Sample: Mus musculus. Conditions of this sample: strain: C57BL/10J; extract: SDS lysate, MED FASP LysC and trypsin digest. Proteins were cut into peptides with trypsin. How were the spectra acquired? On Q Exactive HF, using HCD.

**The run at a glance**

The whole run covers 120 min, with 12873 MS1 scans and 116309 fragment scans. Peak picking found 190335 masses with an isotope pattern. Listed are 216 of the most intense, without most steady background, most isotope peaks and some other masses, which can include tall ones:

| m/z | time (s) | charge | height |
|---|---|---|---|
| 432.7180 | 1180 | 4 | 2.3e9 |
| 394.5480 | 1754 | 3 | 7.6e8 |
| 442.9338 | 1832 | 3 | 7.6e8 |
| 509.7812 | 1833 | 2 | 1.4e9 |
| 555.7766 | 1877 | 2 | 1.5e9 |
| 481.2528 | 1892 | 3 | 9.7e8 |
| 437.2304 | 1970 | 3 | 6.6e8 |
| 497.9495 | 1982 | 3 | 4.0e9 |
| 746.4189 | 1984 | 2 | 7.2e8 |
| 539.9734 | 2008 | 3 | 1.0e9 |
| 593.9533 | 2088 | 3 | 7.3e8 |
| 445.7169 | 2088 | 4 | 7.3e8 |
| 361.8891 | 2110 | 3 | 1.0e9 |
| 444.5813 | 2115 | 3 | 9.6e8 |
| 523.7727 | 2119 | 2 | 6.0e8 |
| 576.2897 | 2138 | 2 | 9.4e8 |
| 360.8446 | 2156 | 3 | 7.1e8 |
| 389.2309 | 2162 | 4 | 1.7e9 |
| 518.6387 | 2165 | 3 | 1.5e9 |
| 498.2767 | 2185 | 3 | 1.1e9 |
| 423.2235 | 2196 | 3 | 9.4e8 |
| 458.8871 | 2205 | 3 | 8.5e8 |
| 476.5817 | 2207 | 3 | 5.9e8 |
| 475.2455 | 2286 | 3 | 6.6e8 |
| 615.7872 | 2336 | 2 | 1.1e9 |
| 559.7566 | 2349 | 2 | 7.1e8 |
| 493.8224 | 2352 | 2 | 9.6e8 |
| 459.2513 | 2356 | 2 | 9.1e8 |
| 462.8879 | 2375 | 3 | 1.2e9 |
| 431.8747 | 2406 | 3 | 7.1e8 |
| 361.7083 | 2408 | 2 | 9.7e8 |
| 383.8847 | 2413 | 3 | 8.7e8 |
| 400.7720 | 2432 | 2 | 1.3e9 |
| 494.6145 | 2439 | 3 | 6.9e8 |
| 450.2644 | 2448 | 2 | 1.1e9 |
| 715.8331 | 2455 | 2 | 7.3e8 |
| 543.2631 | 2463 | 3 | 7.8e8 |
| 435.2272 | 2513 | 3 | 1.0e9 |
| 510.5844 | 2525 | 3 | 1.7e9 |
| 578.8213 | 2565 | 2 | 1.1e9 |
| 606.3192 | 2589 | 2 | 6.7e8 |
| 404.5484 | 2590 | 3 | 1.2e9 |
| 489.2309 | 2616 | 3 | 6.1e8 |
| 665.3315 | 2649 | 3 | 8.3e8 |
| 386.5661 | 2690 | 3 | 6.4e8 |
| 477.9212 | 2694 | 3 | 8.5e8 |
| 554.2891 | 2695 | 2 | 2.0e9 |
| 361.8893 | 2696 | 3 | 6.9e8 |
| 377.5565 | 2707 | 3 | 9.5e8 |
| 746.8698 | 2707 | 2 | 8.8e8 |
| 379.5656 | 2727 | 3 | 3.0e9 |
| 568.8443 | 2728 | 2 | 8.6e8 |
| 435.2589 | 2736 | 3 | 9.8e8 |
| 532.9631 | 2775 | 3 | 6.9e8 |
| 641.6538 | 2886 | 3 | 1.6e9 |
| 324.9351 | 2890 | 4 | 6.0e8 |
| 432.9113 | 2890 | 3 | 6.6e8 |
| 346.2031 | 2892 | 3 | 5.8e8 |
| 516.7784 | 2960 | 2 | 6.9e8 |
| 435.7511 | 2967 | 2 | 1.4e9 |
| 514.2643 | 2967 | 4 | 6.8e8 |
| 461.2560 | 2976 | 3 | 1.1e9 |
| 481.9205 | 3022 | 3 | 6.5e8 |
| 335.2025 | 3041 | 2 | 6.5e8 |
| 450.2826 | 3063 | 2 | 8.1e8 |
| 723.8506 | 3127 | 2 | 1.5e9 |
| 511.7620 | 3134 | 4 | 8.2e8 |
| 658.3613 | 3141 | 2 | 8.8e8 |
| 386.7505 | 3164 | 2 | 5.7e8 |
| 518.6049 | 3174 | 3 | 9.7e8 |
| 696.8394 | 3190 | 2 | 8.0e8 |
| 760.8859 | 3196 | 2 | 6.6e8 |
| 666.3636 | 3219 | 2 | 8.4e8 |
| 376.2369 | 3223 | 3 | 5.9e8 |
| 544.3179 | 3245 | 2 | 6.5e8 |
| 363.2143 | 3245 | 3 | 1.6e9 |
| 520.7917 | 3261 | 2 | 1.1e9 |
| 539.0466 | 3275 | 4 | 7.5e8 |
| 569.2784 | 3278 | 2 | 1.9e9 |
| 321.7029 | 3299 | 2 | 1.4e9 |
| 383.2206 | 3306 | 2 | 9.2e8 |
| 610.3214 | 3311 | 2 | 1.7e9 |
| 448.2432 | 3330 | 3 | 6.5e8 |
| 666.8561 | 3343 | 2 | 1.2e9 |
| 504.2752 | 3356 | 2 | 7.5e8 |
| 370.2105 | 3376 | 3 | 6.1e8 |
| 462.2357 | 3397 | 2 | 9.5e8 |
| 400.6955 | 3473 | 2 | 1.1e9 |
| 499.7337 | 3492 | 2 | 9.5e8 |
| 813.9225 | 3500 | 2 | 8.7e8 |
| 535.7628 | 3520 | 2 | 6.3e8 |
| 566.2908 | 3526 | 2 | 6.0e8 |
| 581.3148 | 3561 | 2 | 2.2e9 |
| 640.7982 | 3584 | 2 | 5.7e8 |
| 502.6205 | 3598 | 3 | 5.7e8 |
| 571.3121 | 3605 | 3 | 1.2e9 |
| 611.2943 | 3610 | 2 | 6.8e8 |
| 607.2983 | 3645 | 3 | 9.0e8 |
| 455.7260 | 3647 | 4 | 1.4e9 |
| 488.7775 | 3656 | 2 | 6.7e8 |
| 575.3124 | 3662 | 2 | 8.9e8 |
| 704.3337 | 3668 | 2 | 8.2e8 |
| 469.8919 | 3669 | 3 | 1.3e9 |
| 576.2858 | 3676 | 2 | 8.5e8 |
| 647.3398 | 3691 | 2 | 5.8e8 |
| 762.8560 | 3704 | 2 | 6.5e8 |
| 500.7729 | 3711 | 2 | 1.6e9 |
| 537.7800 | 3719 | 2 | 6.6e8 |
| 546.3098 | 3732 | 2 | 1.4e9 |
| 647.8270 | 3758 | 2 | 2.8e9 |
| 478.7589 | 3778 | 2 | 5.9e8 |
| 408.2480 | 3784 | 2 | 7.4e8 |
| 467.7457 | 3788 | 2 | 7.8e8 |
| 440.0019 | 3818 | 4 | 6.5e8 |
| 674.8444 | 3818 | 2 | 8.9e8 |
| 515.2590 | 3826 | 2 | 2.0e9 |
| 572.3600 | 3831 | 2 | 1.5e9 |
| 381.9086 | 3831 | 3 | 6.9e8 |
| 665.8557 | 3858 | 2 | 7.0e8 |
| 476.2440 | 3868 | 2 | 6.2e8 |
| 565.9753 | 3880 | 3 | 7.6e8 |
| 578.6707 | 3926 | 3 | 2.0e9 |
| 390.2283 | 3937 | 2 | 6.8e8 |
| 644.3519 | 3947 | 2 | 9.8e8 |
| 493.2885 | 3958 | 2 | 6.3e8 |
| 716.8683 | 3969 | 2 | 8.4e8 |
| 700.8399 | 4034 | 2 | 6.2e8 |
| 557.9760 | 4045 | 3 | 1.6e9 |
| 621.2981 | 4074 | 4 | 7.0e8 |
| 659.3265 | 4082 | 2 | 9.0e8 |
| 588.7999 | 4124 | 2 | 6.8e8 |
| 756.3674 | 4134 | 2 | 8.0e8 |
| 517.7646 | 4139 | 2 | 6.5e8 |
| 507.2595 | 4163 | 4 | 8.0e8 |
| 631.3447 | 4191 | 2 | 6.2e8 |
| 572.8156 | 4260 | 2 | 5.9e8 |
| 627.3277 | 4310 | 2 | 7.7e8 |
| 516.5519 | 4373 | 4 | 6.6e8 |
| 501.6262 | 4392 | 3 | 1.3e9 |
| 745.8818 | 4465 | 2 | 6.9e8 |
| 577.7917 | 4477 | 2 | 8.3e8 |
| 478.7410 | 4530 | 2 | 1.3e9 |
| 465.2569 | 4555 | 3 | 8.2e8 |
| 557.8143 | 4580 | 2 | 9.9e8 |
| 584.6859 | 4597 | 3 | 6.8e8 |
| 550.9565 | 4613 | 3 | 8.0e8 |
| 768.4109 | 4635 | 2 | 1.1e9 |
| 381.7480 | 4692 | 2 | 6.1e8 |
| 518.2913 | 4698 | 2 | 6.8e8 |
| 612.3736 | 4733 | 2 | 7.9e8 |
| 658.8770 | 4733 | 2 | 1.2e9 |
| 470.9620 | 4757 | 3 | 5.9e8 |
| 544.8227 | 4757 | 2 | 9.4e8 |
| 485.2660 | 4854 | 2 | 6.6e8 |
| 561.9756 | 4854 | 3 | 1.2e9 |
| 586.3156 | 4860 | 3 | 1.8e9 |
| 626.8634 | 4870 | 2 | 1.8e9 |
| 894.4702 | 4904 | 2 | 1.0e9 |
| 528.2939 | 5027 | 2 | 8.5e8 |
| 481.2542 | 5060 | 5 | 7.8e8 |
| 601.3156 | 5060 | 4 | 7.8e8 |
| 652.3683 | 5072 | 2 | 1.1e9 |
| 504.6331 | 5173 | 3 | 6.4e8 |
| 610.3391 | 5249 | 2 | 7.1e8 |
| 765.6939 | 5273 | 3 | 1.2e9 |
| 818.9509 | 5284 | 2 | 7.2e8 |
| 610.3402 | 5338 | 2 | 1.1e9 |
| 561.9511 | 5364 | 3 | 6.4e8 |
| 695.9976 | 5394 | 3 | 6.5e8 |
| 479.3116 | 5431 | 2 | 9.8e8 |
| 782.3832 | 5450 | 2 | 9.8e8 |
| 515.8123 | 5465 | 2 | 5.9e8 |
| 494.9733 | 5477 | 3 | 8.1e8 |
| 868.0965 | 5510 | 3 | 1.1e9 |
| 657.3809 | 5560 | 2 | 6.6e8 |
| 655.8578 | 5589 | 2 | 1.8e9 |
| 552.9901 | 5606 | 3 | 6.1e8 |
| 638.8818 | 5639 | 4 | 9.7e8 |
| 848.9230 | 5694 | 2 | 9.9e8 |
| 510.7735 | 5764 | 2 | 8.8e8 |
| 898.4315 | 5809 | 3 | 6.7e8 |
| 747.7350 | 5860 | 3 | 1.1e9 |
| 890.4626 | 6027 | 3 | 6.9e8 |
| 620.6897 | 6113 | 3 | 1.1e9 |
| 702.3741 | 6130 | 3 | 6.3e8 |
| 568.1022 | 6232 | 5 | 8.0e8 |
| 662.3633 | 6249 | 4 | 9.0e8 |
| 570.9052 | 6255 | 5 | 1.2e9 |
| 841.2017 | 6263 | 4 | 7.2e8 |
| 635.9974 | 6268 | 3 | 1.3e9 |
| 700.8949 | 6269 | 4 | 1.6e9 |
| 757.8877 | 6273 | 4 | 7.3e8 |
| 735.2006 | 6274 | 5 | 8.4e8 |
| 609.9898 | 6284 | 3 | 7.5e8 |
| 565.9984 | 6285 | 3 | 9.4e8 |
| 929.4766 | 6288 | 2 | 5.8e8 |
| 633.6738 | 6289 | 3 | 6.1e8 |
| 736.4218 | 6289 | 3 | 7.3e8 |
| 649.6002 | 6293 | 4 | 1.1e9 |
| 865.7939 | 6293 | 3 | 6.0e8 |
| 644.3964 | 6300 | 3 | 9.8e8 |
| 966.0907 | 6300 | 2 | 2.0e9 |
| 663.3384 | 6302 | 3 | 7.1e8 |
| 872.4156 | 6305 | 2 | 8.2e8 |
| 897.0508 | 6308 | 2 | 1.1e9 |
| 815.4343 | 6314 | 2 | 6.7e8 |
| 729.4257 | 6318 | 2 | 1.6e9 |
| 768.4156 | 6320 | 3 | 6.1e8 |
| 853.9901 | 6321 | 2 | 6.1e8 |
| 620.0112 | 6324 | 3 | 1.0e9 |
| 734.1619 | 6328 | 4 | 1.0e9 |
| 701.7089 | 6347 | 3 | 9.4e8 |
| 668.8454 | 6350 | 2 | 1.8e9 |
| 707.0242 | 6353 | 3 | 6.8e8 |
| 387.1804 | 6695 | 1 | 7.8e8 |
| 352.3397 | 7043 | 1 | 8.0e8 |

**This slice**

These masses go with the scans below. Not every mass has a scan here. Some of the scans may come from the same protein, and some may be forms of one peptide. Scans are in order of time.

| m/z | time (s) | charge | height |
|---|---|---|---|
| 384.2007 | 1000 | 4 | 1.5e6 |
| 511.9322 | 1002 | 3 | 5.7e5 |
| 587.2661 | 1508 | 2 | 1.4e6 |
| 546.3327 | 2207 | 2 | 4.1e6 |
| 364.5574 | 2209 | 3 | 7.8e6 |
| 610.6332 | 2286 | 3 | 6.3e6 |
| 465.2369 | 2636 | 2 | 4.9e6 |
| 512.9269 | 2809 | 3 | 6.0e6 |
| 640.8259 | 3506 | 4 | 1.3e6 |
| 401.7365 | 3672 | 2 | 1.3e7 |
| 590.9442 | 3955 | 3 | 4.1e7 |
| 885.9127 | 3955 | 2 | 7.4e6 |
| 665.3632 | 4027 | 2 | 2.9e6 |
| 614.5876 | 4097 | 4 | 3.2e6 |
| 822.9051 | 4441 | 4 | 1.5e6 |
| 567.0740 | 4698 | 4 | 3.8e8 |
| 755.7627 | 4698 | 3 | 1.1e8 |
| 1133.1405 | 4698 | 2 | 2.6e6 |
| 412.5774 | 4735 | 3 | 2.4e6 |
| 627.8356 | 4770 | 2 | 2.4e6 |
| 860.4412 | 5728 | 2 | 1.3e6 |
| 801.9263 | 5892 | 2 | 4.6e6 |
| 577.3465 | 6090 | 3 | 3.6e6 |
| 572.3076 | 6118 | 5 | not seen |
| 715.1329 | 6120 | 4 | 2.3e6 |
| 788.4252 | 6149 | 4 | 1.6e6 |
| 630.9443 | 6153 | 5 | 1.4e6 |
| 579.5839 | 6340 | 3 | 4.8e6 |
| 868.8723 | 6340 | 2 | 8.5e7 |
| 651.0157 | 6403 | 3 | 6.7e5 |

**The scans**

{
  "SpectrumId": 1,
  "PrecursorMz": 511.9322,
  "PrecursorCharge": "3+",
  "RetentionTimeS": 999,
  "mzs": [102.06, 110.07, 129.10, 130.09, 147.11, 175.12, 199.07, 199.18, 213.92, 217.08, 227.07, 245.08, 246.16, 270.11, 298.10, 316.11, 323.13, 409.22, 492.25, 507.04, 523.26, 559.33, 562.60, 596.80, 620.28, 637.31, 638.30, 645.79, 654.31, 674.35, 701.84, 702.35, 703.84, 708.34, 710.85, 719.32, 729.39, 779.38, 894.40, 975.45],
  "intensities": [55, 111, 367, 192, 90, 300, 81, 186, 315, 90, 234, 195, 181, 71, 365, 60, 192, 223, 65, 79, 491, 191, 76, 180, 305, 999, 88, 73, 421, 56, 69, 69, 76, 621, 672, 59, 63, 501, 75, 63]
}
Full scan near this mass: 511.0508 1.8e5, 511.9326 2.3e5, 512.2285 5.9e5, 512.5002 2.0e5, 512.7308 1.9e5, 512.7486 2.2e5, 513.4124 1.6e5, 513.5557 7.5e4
Top hit: IIDRSGSMDQRQK 99%
Assignments: 129.10 y1-H2O | 130.09 y1-NH3 | 147.11 y1 | 199.18 a2 | 559.33 y4 | 596.80 y10++ | 645.79 y11-NH3++ | 654.31 y11++ | 674.35 y5 | 701.84 y12-H2O++ | 702.35 y12-NH3++ | 710.85 y12++ | 729.39 b7 | 975.45 b9
Probable co-eluting peptide: EDAANNYAR [z=2] - 175.12 y1 | 245.08 b2 | 246.16 y2 | 316.11 b3 | 409.22 y3 | 523.26 y4 | 637.31 y5 | 708.34 y6 | 779.38 y7 | 894.40 y8

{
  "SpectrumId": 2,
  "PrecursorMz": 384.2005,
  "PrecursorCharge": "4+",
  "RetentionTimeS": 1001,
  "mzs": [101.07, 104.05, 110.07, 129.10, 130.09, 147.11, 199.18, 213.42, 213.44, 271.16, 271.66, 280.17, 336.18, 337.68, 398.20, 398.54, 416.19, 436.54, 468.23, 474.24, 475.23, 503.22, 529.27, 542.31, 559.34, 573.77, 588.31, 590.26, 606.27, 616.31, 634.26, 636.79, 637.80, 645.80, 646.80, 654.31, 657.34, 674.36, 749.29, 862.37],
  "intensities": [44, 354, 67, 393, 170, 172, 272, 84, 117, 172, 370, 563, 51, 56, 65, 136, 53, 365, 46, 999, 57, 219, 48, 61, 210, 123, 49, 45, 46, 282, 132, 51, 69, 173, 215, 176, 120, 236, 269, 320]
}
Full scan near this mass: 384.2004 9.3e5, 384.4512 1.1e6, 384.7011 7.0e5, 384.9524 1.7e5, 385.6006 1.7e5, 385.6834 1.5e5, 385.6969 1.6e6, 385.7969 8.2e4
The same neutral mass as scan 1, at another charge and at about the same time. Shared peaks include that scan's y1, y4, y5 and y11++.
Top hit: IIDRSGSMDQRQK 99%
Assignments: 101.07 Imm-Q | 104.05 Imm-M | 129.10 y1-H2O | 130.09 y1-NH3 | 147.11 y1 | 199.18 a2 | 271.66 y4-NH3++ | 280.17 y4++ | 337.68 y5++ | 398.20 y10+++ | 416.19 int(DRSG) | 436.54 y11+++ | 474.24 y12+++ | 475.23 y8++ | 542.31 y4-NH3 | 559.34 y4 | 645.80 y11-NH3++ | 654.31 y11++ | 657.34 y5-NH3 | 674.36 y5

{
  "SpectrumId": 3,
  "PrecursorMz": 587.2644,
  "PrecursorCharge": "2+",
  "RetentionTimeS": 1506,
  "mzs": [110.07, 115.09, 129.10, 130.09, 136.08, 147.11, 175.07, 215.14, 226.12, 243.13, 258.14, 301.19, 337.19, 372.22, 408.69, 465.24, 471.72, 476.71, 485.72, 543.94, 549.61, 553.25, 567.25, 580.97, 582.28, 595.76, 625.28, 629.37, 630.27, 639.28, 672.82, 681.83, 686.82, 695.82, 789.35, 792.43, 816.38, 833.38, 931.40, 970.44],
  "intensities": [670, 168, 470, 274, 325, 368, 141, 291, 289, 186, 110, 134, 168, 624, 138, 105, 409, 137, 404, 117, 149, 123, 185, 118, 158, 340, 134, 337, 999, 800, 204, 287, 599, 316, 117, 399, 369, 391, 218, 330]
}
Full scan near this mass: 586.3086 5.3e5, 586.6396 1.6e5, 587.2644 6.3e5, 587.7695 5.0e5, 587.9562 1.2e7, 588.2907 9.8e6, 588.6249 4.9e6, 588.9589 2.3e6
Top hit: LEDPDESSPGK 90%
Assignments: 129.10 y1-H2O | 130.09 y1-NH3 | 147.11 y1 | 215.14 a2 | 243.13 b2 | 301.19 y3 | 408.69 y8++ | 816.38 y8 | 931.40 y9

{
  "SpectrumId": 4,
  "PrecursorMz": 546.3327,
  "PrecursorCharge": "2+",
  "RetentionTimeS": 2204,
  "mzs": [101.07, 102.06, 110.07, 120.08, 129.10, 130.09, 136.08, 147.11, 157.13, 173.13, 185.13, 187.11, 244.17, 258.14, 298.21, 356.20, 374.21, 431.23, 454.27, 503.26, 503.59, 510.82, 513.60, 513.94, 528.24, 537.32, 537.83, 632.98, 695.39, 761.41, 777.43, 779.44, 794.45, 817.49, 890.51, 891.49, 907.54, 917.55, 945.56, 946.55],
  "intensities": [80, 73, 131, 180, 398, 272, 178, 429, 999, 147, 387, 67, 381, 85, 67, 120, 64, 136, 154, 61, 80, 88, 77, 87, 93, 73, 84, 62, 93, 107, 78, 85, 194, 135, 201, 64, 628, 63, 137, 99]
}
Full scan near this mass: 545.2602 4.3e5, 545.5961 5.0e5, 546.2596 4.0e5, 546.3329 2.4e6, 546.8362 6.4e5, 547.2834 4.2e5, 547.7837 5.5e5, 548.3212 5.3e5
Top hit: AILVRYTQK 99%
Assignments: 101.07 Imm-Q | 129.10 y1-H2O | 130.09 y1-NH3 | 136.08 Imm-Y | 147.11 y1 | 157.13 a2 | 185.13 b2 | 258.14 y2-NH3 | 298.21 b3 | 454.27 y7++ | 510.82 y8++ | 537.32 prec-H2O++ | 537.83 prec-NH3++ | 695.39 y5 | 777.43 y6-NH3 | 794.45 y6 | 817.49 b7 | 890.51 y7-NH3 | 907.54 y7 | 945.56 b8

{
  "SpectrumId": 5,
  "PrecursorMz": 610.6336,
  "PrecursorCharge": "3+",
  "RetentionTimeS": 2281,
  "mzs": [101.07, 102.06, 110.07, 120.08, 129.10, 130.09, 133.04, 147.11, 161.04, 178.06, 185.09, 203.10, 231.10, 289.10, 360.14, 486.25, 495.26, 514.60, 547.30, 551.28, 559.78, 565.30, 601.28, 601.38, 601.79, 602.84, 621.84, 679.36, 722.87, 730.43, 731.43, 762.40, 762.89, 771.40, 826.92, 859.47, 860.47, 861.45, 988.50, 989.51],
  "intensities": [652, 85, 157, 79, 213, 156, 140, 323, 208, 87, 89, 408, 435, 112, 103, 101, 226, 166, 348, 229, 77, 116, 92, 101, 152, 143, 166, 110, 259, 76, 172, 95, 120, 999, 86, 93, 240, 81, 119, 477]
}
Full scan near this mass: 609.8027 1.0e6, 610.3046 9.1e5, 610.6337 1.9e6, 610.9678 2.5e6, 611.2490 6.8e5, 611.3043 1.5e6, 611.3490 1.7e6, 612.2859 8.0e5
Top hit: GCQPSDIENPRGSQTIK 90%
Assignments: 101.07 Imm-Q | 102.06 Imm-E | 129.10 y1-H2O | 130.09 y1-NH3 | 133.04 a2 | 147.11 y1 | 161.04 b2 | 289.10 b3 | 514.60 y14+++ | 565.30 y10++ | 621.84 y11++ | 679.36 y12++ | 722.87 y13++ | 762.40 y14-H2O++ | 762.89 y14-H2O++ isotope | 771.40 y14++ | 826.92 y15-NH3++

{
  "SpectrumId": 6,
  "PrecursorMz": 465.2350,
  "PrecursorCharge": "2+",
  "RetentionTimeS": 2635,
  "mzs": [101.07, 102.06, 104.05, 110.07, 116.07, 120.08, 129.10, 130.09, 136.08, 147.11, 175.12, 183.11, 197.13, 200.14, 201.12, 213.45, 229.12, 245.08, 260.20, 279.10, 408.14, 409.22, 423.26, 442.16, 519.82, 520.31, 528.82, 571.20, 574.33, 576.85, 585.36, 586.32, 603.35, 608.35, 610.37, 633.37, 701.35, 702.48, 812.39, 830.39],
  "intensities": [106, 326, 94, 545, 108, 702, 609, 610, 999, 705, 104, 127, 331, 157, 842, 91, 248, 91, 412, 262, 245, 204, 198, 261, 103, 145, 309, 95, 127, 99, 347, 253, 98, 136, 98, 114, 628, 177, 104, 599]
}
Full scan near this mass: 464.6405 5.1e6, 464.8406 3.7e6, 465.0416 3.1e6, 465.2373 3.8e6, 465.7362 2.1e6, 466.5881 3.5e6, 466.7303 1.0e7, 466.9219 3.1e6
Top hit: VEDYYLK 99%
Assignments: 102.06 Imm-E | 129.10 y1-H2O | 130.09 y1-NH3 | 136.08 Imm-Y | 147.11 y1 | 201.12 a2 | 229.12 b2 | 245.08 int(ED) | 260.20 y2 | 279.10 int(DY) | 408.14 int(EDY) | 423.26 y3 | 442.16 int(DYY) | 571.20 int(EDYY) | 586.32 y4 | 701.35 y5 | 812.39 y6-H2O | 830.39 y6

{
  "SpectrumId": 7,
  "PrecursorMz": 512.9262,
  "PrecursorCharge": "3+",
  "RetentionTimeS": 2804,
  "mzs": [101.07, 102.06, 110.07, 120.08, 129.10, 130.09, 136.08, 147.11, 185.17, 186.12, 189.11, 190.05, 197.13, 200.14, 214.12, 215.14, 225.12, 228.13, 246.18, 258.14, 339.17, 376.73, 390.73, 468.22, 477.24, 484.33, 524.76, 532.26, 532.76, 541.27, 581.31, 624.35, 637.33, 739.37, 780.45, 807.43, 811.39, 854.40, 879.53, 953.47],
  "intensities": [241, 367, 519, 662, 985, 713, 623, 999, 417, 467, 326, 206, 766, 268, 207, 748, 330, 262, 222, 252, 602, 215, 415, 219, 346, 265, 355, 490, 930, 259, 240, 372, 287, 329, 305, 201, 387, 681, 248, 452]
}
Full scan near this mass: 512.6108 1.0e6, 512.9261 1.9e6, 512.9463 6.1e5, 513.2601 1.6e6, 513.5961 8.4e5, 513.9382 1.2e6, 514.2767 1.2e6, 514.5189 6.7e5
Top hit: ELNVQVDDSYARK 99%
Assignments: 101.07 Imm-Q | 102.06 a1 | 129.10 y1-H2O | 130.09 y1-NH3 | 136.08 Imm-Y | 147.11 y1 | 186.12 int(NV-CO) | 200.14 int(LN-CO) | 214.12 int(NV) | 215.14 a2 | 225.12 b2-H2O | 228.13 int(LN) | 339.17 b3-H2O | 477.24 y8++ | 532.26 y9-H2O++ | 532.76 y9-NH3++ | 541.27 y9++ | 624.35 y5 | 739.37 y6 | 854.40 y7 | 953.47 y8

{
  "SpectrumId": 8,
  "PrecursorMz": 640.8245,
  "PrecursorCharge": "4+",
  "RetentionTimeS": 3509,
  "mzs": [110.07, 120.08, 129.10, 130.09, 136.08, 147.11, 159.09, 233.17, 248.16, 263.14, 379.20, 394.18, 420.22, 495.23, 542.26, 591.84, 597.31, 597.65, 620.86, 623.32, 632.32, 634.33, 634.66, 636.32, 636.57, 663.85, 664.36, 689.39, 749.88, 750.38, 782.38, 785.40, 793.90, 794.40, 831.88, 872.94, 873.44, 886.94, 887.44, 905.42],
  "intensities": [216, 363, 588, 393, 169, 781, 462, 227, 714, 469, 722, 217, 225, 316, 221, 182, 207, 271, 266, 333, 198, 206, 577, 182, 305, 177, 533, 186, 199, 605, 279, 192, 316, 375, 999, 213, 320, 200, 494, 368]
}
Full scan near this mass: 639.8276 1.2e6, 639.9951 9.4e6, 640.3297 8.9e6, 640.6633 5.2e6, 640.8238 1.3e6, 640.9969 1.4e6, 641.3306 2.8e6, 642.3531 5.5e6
Top hit: FTRQGDFESDHSGYVRPLPVPR 60%
Assignments: 110.07 Imm-H | 120.08 Imm-F | 136.08 Imm-Y | 620.86 y11++ | 636.32 prec-H2O++++ | 636.57 prec-NH3++++ | 689.39 y12++

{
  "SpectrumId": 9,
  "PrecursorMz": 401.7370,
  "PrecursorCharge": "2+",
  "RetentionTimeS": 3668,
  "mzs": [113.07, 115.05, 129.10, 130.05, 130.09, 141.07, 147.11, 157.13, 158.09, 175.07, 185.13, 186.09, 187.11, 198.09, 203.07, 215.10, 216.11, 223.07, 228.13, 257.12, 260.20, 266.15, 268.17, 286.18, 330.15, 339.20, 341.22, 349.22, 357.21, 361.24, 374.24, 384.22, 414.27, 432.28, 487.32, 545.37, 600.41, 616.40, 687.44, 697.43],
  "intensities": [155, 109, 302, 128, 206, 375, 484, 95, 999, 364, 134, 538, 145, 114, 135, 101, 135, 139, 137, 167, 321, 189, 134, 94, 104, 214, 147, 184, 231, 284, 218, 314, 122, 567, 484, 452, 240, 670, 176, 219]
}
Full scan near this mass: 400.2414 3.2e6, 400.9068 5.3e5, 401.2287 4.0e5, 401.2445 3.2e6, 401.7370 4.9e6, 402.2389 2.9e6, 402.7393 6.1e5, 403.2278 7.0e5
Top hit: DSLINLK 98%
Assignments: 129.10 y1-H2O | 130.09 y1-NH3 | 147.11 y1 | 175.07 a2 | 203.07 b2 | 260.20 y2 | 341.22 int(LIN) | 357.21 y3-NH3 | 374.24 y3 | 487.32 y4 | 600.41 y5 | 687.44 y6

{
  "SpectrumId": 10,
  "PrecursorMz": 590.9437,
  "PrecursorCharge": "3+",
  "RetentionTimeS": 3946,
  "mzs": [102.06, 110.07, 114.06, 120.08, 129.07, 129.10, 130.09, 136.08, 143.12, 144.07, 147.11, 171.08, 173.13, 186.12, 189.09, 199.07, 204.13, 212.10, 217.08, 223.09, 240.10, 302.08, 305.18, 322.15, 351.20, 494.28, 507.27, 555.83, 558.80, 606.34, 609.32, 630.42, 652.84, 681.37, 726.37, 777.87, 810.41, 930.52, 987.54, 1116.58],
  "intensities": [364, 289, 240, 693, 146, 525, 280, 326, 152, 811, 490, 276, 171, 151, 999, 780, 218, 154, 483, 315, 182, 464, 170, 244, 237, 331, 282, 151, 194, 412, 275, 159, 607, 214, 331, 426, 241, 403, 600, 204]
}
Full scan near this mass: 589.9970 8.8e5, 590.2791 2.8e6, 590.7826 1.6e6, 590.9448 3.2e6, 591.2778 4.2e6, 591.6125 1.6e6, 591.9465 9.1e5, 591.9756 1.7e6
Top hit: DTCFSTEGPNLVTRCK 99%
Assignments: 102.06 Imm-E | 120.08 Imm-F | 129.10 y1-H2O | 130.09 y1-NH3 | 147.11 y1 | 189.09 a2 | 199.07 b2-H2O | 212.10 int(PN) | 217.08 b2 | 302.08 b3-H2O | 494.28 y9++ | 507.27 y4 | 558.80 y10++ | 606.34 y5 | 609.32 y11++ | 652.84 y12++ | 726.37 y13++ | 777.87 y14++ | 930.52 y8 | 987.54 y9 | 1116.58 y10

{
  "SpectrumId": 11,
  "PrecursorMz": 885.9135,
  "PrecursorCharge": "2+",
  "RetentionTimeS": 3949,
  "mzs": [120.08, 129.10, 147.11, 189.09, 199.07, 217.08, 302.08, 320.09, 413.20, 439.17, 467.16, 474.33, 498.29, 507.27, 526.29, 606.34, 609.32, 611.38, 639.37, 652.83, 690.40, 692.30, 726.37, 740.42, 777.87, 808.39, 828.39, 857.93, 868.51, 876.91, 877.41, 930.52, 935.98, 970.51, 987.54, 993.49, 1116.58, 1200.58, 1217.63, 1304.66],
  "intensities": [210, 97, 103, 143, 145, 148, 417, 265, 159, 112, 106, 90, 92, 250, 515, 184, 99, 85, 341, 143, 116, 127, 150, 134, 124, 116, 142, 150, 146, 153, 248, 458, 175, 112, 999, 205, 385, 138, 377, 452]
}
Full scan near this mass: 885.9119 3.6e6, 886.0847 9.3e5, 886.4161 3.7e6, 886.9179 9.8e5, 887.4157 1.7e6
The same neutral mass as scan 10, at another charge and at about the same time. Recurring here: scan 10's y5, y8, y9, y10, y11++, y12++, y13++ and y14++.
Top hit: DTCFSTEGPNLVTRCK 99%
Assignments: 120.08 Imm-F | 129.10 y1-H2O | 147.11 y1 | 189.09 a2 | 199.07 b2-H2O | 217.08 b2 | 302.08 b3-H2O | 320.09 b3 | 439.17 a4 | 467.16 b4 | 507.27 y4 | 606.34 y5 | 609.32 y11++ | 652.83 y12++ | 726.37 y13++ | 777.87 y14++ | 828.39 y15++ | 876.91 prec-H2O++ | 877.41 prec-NH3++ | 930.52 y8 | 970.51 y9-NH3 | 987.54 y9 | 1116.58 y10 | 1217.63 y11 | 1304.66 y12

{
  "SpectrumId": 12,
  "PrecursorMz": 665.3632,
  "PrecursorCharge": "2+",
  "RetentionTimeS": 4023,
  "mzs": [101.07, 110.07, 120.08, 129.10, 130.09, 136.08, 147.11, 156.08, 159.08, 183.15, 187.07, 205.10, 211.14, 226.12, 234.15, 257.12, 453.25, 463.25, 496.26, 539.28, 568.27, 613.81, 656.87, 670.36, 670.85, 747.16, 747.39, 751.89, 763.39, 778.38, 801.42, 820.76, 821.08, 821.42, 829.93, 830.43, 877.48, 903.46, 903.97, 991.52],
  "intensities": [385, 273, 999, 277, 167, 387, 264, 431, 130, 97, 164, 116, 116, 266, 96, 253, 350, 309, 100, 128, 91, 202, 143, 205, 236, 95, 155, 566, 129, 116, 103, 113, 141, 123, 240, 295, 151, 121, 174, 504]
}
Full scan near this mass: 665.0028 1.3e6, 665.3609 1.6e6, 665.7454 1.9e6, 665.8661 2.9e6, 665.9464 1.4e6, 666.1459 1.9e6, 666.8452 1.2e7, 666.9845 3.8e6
Top hit: LPQPVQVDPVTH 99%
Assignments: 101.07 Imm-Q | 110.07 Imm-H | 156.08 y1 | 183.15 a2 | 211.14 b2 | 257.12 y2 | 453.25 y4 | 496.26 y9++ | 539.28 int(PVQVD) | 568.27 y5 | 778.38 y7-NH3 | 877.48 b8 | 991.52 y9

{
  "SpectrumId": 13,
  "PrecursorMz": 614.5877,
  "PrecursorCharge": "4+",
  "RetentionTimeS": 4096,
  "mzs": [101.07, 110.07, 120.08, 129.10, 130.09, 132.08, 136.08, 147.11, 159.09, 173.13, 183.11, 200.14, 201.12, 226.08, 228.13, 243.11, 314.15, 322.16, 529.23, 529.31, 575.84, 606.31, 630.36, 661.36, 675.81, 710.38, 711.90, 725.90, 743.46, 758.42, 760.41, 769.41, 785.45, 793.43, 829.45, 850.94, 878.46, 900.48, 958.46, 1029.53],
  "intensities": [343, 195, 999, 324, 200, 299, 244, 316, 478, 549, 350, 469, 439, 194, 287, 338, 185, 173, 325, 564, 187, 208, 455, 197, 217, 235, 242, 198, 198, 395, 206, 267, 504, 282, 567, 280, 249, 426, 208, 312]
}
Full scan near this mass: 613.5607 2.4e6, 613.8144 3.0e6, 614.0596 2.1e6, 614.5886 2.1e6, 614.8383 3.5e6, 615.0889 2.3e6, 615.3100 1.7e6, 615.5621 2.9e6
Top hit: QVVFLQRPVTWNSAAQTPERK 90%
Assignments: 101.07 a1 | 120.08 Imm-F | 129.10 y1-H2O | 130.09 y1-NH3 | 147.11 y1 | 159.09 Imm-W | 173.13 int(VT-CO) | 183.11 int(VT-H2O) | 200.14 a2 | 201.12 int(VT) | 228.13 b2 | 529.31 y4 | 575.84 b10-H2O++ | 630.36 y5 | 661.36 y17+++ | 710.38 y18+++ | 725.90 b12-H2O++ | 758.42 y6 | 769.41 b13-H2O++ | 829.45 y7 | 900.48 y8

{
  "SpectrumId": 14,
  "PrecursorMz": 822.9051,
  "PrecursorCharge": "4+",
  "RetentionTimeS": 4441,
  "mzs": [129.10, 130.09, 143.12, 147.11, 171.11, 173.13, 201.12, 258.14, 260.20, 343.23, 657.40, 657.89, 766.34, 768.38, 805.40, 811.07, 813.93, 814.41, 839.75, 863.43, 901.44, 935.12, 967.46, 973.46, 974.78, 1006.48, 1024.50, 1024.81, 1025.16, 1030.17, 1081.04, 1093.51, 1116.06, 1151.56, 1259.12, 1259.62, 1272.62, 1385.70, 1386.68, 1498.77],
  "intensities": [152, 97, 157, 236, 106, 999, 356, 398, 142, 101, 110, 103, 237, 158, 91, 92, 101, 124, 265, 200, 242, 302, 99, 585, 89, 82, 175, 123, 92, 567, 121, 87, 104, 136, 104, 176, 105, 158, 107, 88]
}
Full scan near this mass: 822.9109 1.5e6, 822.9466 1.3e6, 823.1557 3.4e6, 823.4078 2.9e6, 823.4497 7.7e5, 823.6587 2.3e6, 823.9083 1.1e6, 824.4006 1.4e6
Top hit: SLGLDTNASQAAGGRAPLEEGSLSPSRECWTK 90%
Assignments: 129.10 y1-H2O | 130.09 y1-NH3 | 143.12 int(LG-CO) | 147.11 y1 | 171.11 int(LG) | 173.13 a2 | 201.12 b2 | 258.14 b3 | 839.75 y24+++ | 863.43 y25+++ | 901.44 y26+++ | 935.12 y27+++ | 973.46 y28+++ | 1006.48 y8 | 1030.17 y30+++ | 1093.51 y9 | 1116.06 y21++ | 1151.56 y22++ | 1259.12 y24++ | 1259.62 y24++ isotope

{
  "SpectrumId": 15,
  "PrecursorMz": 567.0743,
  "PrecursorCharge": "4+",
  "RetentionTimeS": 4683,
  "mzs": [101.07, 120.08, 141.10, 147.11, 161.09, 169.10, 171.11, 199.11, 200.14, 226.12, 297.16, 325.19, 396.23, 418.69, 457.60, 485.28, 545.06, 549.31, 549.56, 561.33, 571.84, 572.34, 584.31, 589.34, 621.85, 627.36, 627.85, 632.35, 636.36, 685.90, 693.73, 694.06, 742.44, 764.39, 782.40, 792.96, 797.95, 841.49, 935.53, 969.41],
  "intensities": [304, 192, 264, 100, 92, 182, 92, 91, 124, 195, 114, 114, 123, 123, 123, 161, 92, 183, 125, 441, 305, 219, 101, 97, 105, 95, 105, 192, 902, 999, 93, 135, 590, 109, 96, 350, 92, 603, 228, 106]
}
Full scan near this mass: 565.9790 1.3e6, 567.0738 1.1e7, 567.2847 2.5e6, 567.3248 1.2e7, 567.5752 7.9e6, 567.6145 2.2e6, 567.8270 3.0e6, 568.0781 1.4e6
Top hit: APQVSTPTLVEAARNLGRVGTK 90%
Assignments: 101.07 Imm-Q | 141.10 a2 | 147.11 y1 | 169.10 b2 | 171.11 int(LG) | 199.11 int(TP) | 226.12 int(PQ) | 297.16 b3 | 325.19 int(PQV) | 396.23 b4 | 457.60 y13+++ | 549.31 y21++++ | 549.56 y21++++ isotope | 561.33 y16+++ | 571.84 y11++ | 584.31 b6 | 627.36 y12-H2O++ | 627.85 y12-NH3++ | 636.36 y12++ | 685.90 y13++ | 742.44 y14++ | 764.39 b8-H2O | 782.40 b8 | 792.96 y15++ | 841.49 y16++ | 935.53 y18++

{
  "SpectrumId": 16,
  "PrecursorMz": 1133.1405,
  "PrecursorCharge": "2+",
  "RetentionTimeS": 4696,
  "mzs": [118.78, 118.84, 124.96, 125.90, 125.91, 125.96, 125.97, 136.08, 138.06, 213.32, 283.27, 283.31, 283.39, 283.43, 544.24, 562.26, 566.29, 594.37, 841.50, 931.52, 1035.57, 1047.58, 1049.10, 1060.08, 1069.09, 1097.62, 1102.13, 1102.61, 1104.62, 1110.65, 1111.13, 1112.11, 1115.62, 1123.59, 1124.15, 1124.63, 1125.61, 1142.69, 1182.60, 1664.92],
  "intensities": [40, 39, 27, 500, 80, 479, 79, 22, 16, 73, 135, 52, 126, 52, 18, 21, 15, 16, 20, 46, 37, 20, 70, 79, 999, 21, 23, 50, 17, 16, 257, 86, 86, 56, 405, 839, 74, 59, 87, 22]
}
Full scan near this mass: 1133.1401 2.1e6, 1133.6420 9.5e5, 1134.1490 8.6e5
Top hit: APQVSTPTLVEAARNLGRVGTK 90%
Assignments: 566.29 b6-H2O | 841.50 y16++ | 931.52 b18++ | 1049.10 y20++ | 1060.08 b21++ | 1097.62 y21++ | 1123.59 b11 | 1124.15 prec-H2O++ | 1124.63 prec-NH3++ | 1142.69 y11

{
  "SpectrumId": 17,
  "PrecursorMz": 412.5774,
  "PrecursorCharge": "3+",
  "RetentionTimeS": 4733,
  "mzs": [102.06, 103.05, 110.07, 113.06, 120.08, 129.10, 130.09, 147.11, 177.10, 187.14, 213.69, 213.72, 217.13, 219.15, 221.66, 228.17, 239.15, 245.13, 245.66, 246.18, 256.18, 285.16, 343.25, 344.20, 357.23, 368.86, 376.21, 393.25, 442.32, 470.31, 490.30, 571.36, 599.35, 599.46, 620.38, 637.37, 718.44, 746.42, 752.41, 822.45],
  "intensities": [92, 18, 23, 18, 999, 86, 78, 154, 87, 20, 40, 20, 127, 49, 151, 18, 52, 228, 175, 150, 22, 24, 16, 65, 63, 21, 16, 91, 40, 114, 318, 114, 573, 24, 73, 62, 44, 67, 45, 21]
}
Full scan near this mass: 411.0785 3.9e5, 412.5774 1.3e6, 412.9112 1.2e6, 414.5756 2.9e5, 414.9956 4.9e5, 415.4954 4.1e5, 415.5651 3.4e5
Top hit: VRTLEFPFVK 99%
Assignments: 102.06 Imm-E | 120.08 b2-NH3++ | 129.10 y1-H2O | 130.09 y1-NH3 | 147.11 y1 | 217.13 int(FP-CO) | 228.17 y2-H2O | 239.15 b2-NH3 | 245.13 int(FP) | 245.66 y4++ | 246.18 y2 | 256.18 b2 | 344.20 int(PFV) | 357.23 b3 | 393.25 y3 | 442.32 a4 | 470.31 b4 | 490.30 y4 | 571.36 a5 | 599.35 b5 | 637.37 y5 | 746.42 b6

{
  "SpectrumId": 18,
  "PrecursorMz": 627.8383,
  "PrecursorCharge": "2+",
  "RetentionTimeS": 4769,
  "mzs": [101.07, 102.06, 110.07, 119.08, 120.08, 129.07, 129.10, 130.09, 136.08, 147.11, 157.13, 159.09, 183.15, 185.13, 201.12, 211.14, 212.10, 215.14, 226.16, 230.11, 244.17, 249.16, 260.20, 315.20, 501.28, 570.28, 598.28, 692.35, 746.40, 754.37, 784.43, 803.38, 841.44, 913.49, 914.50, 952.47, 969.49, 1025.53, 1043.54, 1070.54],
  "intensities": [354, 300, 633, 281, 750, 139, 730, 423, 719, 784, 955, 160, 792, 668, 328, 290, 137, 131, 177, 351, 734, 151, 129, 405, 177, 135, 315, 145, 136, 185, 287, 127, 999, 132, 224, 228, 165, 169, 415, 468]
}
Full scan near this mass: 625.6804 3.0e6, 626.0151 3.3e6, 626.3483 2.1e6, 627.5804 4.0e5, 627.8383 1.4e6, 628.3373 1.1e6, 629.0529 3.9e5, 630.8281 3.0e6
Top hit: ALTQGPWWAPK 99%
Assignments: 101.07 Imm-Q | 129.10 y1-H2O | 130.09 y1-NH3 | 147.11 y1 | 157.13 a2 | 159.09 Imm-W | 185.13 b2 | 212.10 int(TQ-H2O) | 215.14 int(LT) | 226.16 y2-H2O | 230.11 int(TQ) | 244.17 y2 | 315.20 y3 | 501.28 y4 | 841.44 y7 | 952.47 y8-NH3 | 969.49 y8 | 1070.54 y9

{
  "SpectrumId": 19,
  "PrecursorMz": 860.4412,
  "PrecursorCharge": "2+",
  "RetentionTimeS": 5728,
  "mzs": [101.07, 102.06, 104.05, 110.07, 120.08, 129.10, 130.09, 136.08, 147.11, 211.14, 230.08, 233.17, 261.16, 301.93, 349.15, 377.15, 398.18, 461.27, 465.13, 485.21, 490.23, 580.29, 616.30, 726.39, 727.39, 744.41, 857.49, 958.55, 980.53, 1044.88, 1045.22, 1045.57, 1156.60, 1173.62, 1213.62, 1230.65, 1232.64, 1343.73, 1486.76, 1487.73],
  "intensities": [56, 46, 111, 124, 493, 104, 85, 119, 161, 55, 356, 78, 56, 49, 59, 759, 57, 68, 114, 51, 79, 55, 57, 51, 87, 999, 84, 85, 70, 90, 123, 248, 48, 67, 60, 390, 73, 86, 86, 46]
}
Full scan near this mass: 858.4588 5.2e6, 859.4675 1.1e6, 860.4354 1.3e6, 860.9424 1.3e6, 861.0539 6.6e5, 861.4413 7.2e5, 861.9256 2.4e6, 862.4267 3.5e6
Top hit: NDFIGQSTIPWNSLK 99%
Assignments: 101.07 Imm-Q | 120.08 Imm-F | 129.10 y1-H2O | 130.09 y1-NH3 | 147.11 y1 | 211.14 int(IP) | 230.08 b2 | 233.17 int(FI-CO) | 261.16 int(FI) | 349.15 a3 | 377.15 b3 | 398.18 int(PWN) | 461.27 y4 | 485.21 int(PWNS) | 490.23 b4 | 726.39 y6-H2O | 744.41 y6 | 857.49 y7 | 1045.57 y9 | 1156.60 y10-NH3 | 1173.62 y10 | 1213.62 y11-NH3 | 1230.65 y11 | 1343.73 y12

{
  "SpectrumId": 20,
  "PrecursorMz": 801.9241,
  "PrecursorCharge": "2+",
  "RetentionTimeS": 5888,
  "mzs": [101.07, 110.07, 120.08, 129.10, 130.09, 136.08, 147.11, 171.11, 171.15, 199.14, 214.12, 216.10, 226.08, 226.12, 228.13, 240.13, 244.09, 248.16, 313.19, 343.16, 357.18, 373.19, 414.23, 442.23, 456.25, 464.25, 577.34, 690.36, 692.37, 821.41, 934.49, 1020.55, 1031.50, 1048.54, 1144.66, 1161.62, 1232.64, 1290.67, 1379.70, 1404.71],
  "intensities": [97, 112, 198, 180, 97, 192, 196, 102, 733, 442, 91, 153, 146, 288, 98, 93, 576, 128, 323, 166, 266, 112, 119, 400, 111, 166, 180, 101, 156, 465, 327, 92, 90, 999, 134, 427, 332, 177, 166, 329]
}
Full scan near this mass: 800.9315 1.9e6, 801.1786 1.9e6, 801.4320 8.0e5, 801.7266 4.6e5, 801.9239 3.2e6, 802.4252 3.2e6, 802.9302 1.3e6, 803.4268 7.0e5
Top hit: VVNEINIEDLCLTK 99%
Assignments: 129.10 y1-H2O | 130.09 y1-NH3 | 147.11 y1 | 171.15 a2 | 199.14 b2 | 214.12 int(VN) | 216.10 int(NE-CO) | 226.08 int(NE-H2O) | 228.13 int(IN) | 244.09 int(NE) | 248.16 y2 | 313.19 b3 | 343.16 int(VNE) | 357.18 int(NEI) | 414.23 a4 | 442.23 b4 | 456.25 int(VNEI) | 464.25 y4 | 577.34 y5 | 692.37 y6 | 821.41 y7 | 934.49 y8 | 1031.50 y9-NH3 | 1048.54 y9 | 1161.62 y10 | 1290.67 y11 | 1404.71 y12

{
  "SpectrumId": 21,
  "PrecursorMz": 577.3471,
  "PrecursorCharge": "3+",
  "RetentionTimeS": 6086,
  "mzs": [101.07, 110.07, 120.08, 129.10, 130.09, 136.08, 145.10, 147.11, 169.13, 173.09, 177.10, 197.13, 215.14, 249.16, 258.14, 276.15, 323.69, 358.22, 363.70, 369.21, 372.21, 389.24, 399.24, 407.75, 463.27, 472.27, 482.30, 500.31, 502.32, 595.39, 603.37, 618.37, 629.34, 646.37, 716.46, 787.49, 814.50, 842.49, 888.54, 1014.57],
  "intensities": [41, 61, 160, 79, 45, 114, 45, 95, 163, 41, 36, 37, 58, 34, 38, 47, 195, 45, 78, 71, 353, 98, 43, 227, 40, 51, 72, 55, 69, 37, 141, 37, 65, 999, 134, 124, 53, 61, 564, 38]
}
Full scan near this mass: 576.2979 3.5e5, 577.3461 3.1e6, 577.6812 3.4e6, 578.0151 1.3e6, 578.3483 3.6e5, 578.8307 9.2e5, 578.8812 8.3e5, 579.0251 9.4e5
Top hit: YLRVNPVTALTLLEK 99%
Assignments: 129.10 y1-H2O | 130.09 y1-NH3 | 136.08 Imm-Y | 145.10 int(TA-CO) | 147.11 y1 | 169.13 int(PV-CO) | 173.09 int(TA) | 197.13 int(PV) | 215.14 int(LT) | 249.16 a2 | 258.14 y2-H2O | 276.15 y2 | 323.69 b5++ | 363.70 b6-NH3++ | 369.21 int(PVTA) | 372.21 b6++ | 389.24 y3 | 463.27 b8-H2O++ | 482.30 int(PVTAL) | 502.32 y4 | 603.37 y5 | 618.37 a5 | 629.34 b5-NH3 | 646.37 b5 | 716.46 y6 | 787.49 y7 | 814.50 a7 | 842.49 b7 | 888.54 y8 | 1014.57 b9

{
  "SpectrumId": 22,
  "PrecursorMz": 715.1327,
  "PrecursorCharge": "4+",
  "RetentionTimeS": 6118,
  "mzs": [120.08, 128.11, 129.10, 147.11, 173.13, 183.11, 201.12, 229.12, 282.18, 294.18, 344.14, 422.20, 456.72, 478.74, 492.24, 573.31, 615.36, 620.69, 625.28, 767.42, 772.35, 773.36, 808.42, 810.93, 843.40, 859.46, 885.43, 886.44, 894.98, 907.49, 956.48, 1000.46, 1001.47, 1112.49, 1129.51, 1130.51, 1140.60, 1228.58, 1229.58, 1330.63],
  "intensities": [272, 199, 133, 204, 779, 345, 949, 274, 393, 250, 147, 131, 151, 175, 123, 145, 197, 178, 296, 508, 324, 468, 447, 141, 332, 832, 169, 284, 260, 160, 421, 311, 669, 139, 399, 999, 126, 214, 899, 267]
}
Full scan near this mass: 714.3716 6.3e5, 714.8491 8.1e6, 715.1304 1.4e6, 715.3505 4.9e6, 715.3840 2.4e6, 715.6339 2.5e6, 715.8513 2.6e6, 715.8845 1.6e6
Top hit: DQRNTLDLIAPSPADVQHWVQGLRK 90%
Assignments: 129.10 y1-H2O | 147.11 y1 | 282.18 int(IAP) | 422.20 b7++ | 478.74 b8++ | 573.31 y15+++ | 767.42 y13++ | 810.93 y14++ | 843.40 b7 | 859.46 y15++ | 894.98 y16++ | 956.48 b8 | 1140.60 b10
Probable co-eluting peptide: VTVEDLFSEDFK [z=2] - 201.12 b2 | 294.18 y2 | 625.28 y5 | 772.35 y6 | 885.43 y7 | 1000.46 y8 | 1129.51 y9 | 1228.58 y10

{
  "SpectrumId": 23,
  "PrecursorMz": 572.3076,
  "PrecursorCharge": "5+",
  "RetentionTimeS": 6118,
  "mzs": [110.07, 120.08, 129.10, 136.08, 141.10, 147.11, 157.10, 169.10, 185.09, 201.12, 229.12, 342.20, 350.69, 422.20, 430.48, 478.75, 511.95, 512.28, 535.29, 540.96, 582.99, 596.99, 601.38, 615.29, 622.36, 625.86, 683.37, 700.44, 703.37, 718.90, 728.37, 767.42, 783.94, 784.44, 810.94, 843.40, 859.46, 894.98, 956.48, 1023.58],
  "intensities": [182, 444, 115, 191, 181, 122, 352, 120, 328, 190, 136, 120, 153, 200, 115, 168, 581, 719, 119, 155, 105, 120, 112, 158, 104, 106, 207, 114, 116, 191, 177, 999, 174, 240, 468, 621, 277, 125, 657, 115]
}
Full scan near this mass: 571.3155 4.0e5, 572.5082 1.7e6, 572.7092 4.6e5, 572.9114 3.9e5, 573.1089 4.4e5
Same neutral mass as scan 22, in a different charge state and at about the same time. The peaks in common include that scan's b7++, b8, b8++, y1, y13++, y14++, y15++ and y16++.
Top hit: DQRNTLDLIAPSPADVQHWVQGLRK 99%
Assignments: 110.07 Imm-H | 129.10 y1-H2O | 141.10 int(AP-CO) | 147.11 y1 | 157.10 int(PS-CO) | 169.10 int(AP) | 185.09 int(PS) | 201.12 int(LD-CO) | 229.12 int(LD) | 342.20 int(LDL) | 422.20 b7++ | 478.75 b8++ | 511.95 y13+++ | 512.28 y13+++ isotope | 535.29 b9++ | 540.96 y14+++ | 596.99 y16+++ | 601.38 y5 | 615.29 b5 | 625.86 y10++ | 683.37 y11++ | 700.44 y6 | 718.90 y12++ | 728.37 b6 | 767.42 y13++ | 810.94 y14++ | 843.40 b7 | 859.46 y15++ | 894.98 y16++ | 956.48 b8 | 1023.58 y8

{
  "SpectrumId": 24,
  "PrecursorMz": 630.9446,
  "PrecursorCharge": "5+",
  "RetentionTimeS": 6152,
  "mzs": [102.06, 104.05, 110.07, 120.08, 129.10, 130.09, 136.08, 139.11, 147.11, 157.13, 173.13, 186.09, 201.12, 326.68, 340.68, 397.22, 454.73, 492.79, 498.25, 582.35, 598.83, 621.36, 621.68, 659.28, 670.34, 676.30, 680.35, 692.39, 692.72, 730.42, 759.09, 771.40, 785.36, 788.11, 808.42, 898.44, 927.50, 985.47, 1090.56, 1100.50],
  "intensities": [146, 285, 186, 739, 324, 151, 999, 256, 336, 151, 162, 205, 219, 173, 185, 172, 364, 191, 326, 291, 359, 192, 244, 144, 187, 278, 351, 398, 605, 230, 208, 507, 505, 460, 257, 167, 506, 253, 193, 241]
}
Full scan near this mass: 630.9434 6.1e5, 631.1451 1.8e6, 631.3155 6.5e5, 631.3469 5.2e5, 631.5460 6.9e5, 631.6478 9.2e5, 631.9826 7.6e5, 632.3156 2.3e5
Top hit: AGGAFSNALSSLNVLRPGEIPDAAFIHAARK 90%
Assignments: 102.06 Imm-E | 110.07 Imm-H | 120.08 Imm-F | 129.10 y1-H2O | 130.09 y1-NH3 | 147.11 y1 | 186.09 b3 | 492.79 y9++ | 582.35 y5 | 598.83 y11++ | 621.36 y17+++ | 621.68 y17+++ isotope | 659.28 b8-NH3 | 676.30 b8 | 692.39 y19+++ | 692.72 y19+++ isotope | 759.09 y21+++ | 771.40 b16-NH3++ | 788.11 y22+++

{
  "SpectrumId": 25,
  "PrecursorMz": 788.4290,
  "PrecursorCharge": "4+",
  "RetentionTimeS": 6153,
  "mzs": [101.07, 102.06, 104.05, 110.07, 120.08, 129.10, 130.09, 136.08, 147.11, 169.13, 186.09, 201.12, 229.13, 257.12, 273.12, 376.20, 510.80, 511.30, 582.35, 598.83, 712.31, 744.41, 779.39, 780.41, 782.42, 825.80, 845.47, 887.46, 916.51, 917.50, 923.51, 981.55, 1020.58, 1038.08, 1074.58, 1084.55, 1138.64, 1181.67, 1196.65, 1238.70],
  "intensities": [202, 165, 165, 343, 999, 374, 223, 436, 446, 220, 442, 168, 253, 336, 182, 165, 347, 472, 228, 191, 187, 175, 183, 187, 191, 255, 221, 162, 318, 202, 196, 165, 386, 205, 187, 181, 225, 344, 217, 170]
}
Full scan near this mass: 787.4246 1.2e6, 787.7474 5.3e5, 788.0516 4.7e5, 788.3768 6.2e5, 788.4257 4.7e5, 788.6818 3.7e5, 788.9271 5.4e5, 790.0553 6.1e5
The same neutral mass as scan 24, in a different charge state and at about the same time. The peaks in common include that scan's b3, y1, y5 and y11++.
Top hit: AGGAFSNALSSLNVLRPGEIPDAAFIHAARK 90%
Assignments: 101.07 a2 | 102.06 Imm-E | 110.07 Imm-H | 120.08 Imm-F | 129.10 y1-H2O | 130.09 y1-NH3 | 147.11 y1 | 186.09 b3 | 201.12 int(LS) | 229.13 a4 | 257.12 b4 | 273.12 int(SNA) | 582.35 y5 | 598.83 y11++ | 825.80 y23+++ | 916.51 y26+++ | 1038.08 y19++ | 1181.67 y22++ | 1196.65 y11

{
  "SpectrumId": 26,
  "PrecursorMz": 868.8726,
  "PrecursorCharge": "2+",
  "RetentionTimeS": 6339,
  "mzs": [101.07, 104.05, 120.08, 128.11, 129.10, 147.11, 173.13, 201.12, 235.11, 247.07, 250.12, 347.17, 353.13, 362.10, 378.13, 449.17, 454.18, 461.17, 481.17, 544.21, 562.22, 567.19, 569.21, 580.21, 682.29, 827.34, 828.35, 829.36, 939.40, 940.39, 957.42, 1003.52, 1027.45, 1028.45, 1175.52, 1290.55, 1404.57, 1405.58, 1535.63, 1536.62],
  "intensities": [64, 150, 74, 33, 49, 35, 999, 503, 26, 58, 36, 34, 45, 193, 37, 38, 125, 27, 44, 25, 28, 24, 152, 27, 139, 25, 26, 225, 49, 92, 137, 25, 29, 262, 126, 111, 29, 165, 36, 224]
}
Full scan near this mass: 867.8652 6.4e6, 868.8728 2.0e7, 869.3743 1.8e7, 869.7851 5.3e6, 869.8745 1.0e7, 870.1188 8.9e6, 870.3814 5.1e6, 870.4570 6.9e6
Top hit: TVMDDFAQFLDTCCK 99%
Assignments: 101.07 Imm-Q | 104.05 Imm-M | 120.08 Imm-F | 129.10 y1-H2O | 147.11 y1 | 173.13 a2 | 201.12 b2 | 247.07 int(MD) | 250.12 y2 | 347.17 int(FAQ) | 353.13 y3 | 362.10 int(MDD) | 378.13 int(DDF) | 449.17 int(DDFA) | 454.18 y4 | 461.17 int(VMDD) | 544.21 b5-H2O | 562.22 b5 | 569.21 y5 | 682.29 y6 | 829.36 y7 | 939.40 y8-H2O | 940.39 y8-NH3 | 957.42 y8 | 1028.45 y9 | 1175.52 y10 | 1290.55 y11 | 1405.58 y12 | 1536.62 y13

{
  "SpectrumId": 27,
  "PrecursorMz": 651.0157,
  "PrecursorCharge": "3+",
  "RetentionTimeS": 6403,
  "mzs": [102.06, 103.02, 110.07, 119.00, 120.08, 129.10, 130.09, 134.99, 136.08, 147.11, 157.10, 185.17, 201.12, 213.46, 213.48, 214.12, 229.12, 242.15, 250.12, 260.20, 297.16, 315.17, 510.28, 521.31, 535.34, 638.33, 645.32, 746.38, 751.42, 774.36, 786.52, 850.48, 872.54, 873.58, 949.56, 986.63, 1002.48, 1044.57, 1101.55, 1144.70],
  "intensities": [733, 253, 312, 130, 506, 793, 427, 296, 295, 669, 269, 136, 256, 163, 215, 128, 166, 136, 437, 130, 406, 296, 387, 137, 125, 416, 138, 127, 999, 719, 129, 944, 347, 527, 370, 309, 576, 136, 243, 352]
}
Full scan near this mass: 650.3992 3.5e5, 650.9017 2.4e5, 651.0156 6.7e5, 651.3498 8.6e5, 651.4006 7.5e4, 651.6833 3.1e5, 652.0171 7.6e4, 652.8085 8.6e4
Top hit: PLGFTEEVEVVLQFICK 99%
Assignments: 102.06 Imm-E | 120.08 Imm-F | 129.10 y1-H2O | 130.09 y1-NH3 | 147.11 y1 | 201.12 int(EV-CO) | 229.12 int(EV) | 242.15 int(LQ) | 250.12 y2 | 510.28 y4 | 638.33 y5 | 645.32 b6 | 751.42 y6 | 774.36 b7 | 850.48 y7 | 949.56 y8 | 1002.48 b9 | 1101.55 b10

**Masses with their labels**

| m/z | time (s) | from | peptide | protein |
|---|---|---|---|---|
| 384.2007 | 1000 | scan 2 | IIDRSGSMDQRQK | Plcd1 |
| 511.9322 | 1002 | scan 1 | IIDRSGSMDQRQK | Plcd1 |
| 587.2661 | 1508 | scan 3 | LEDPDESSPGK | Rftn2 |
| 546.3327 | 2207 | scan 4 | AILVRYTQK | Alb |
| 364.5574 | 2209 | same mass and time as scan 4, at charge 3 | AILVRYTQK | Alb |
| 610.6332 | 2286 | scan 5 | GCQPSDIENPRGSQTIK | Itgb1 |
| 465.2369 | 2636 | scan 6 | VEDYYLK | Rftn2 |
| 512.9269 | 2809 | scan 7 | ELNVQVDDSYARK | Plcd1 |
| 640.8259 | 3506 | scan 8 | FTRQGDFESDHSGYVRPLPVPR (uncertain) | Smchd1, if the peptide is right |
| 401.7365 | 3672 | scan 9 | DSLINLK | Cisd2 |
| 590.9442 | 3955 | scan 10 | DTCFSTEGPNLVTRCK | Alb |
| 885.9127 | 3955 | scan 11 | DTCFSTEGPNLVTRCK | Alb |
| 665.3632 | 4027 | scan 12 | LPQPVQVDPVTH | Itgb1 |
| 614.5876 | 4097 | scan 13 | QVVFLQRPVTWNSAAQTPERK | Rftn2 |
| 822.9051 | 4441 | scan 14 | SLGLDTNASQAAGGRAPLEEGSLSPSRECWTK | Rftn2 |
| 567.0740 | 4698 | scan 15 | APQVSTPTLVEAARNLGRVGTK | Alb |
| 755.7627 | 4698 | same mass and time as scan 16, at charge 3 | APQVSTPTLVEAARNLGRVGTK | Alb |
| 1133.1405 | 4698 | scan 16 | APQVSTPTLVEAARNLGRVGTK | Alb |
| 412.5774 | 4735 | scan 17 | VRTLEFPFVK | Smchd1 |
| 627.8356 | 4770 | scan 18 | ALTQGPWWAPK | Plcd1 |
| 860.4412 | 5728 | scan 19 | NDFIGQSTIPWNSLK | Plcd1 |
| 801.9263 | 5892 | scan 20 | VVNEINIEDLCLTK | Cisd2 |
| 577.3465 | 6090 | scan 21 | YLRVNPVTALTLLEK | Exoc6b |
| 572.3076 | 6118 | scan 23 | DQRNTLDLIAPSPADVQHWVQGLRK | Plcd1 |
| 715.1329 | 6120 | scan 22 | DQRNTLDLIAPSPADVQHWVQGLRK | Plcd1 |
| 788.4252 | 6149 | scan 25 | AGGAFSNALSSLNVLRPGEIPDAAFIHAARK | Paxbp1 |
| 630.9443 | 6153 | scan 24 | AGGAFSNALSSLNVLRPGEIPDAAFIHAARK | Paxbp1 |
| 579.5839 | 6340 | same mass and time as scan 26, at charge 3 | TVMDDFAQFLDTCCK | Alb |
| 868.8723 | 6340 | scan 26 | TVMDDFAQFLDTCCK | Alb |
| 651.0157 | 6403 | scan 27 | PLGFTEEVEVVLQFICK | Itgb1 |

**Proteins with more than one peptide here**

- Scans 1, 2, 7, 18, 19, 22 and 23: 5 peptides of 1-phosphatidylinositol 4,5-bisphosphate phosphodiesterase delta-1 (Plcd1, Q8R3B1). These scans cover residues 103-140, 171-183, 619-629 and 713-727 of its 756 residues.
- Scans 3, 6, 13 and 14: 4 peptides of Raftlin-2 (Rftn2, Q8CHX7). These scans cover residues 8-18, 66-72, 392-412 and 429-460 of its 500 residues.
- Scans 4, 10, 11, 15, 16 and 26: 4 peptides of Albumin (Alb, P07724). These scans cover residues 430-460, 570-584 and 589-604 of its 608 residues.
- Scans 5, 12 and 27: 3 peptides of Integrin beta-1 (Itgb1, P09055). These scans cover residues 74-90, 447-463 and 679-690 of its 798 residues.
- Scans 9 and 20: 2 peptides of CDGSH iron-sulfur domain-containing protein 2 (Cisd2, Q9CQB5). These scans cover residues 68-74 and 82-95 of its 135 residues.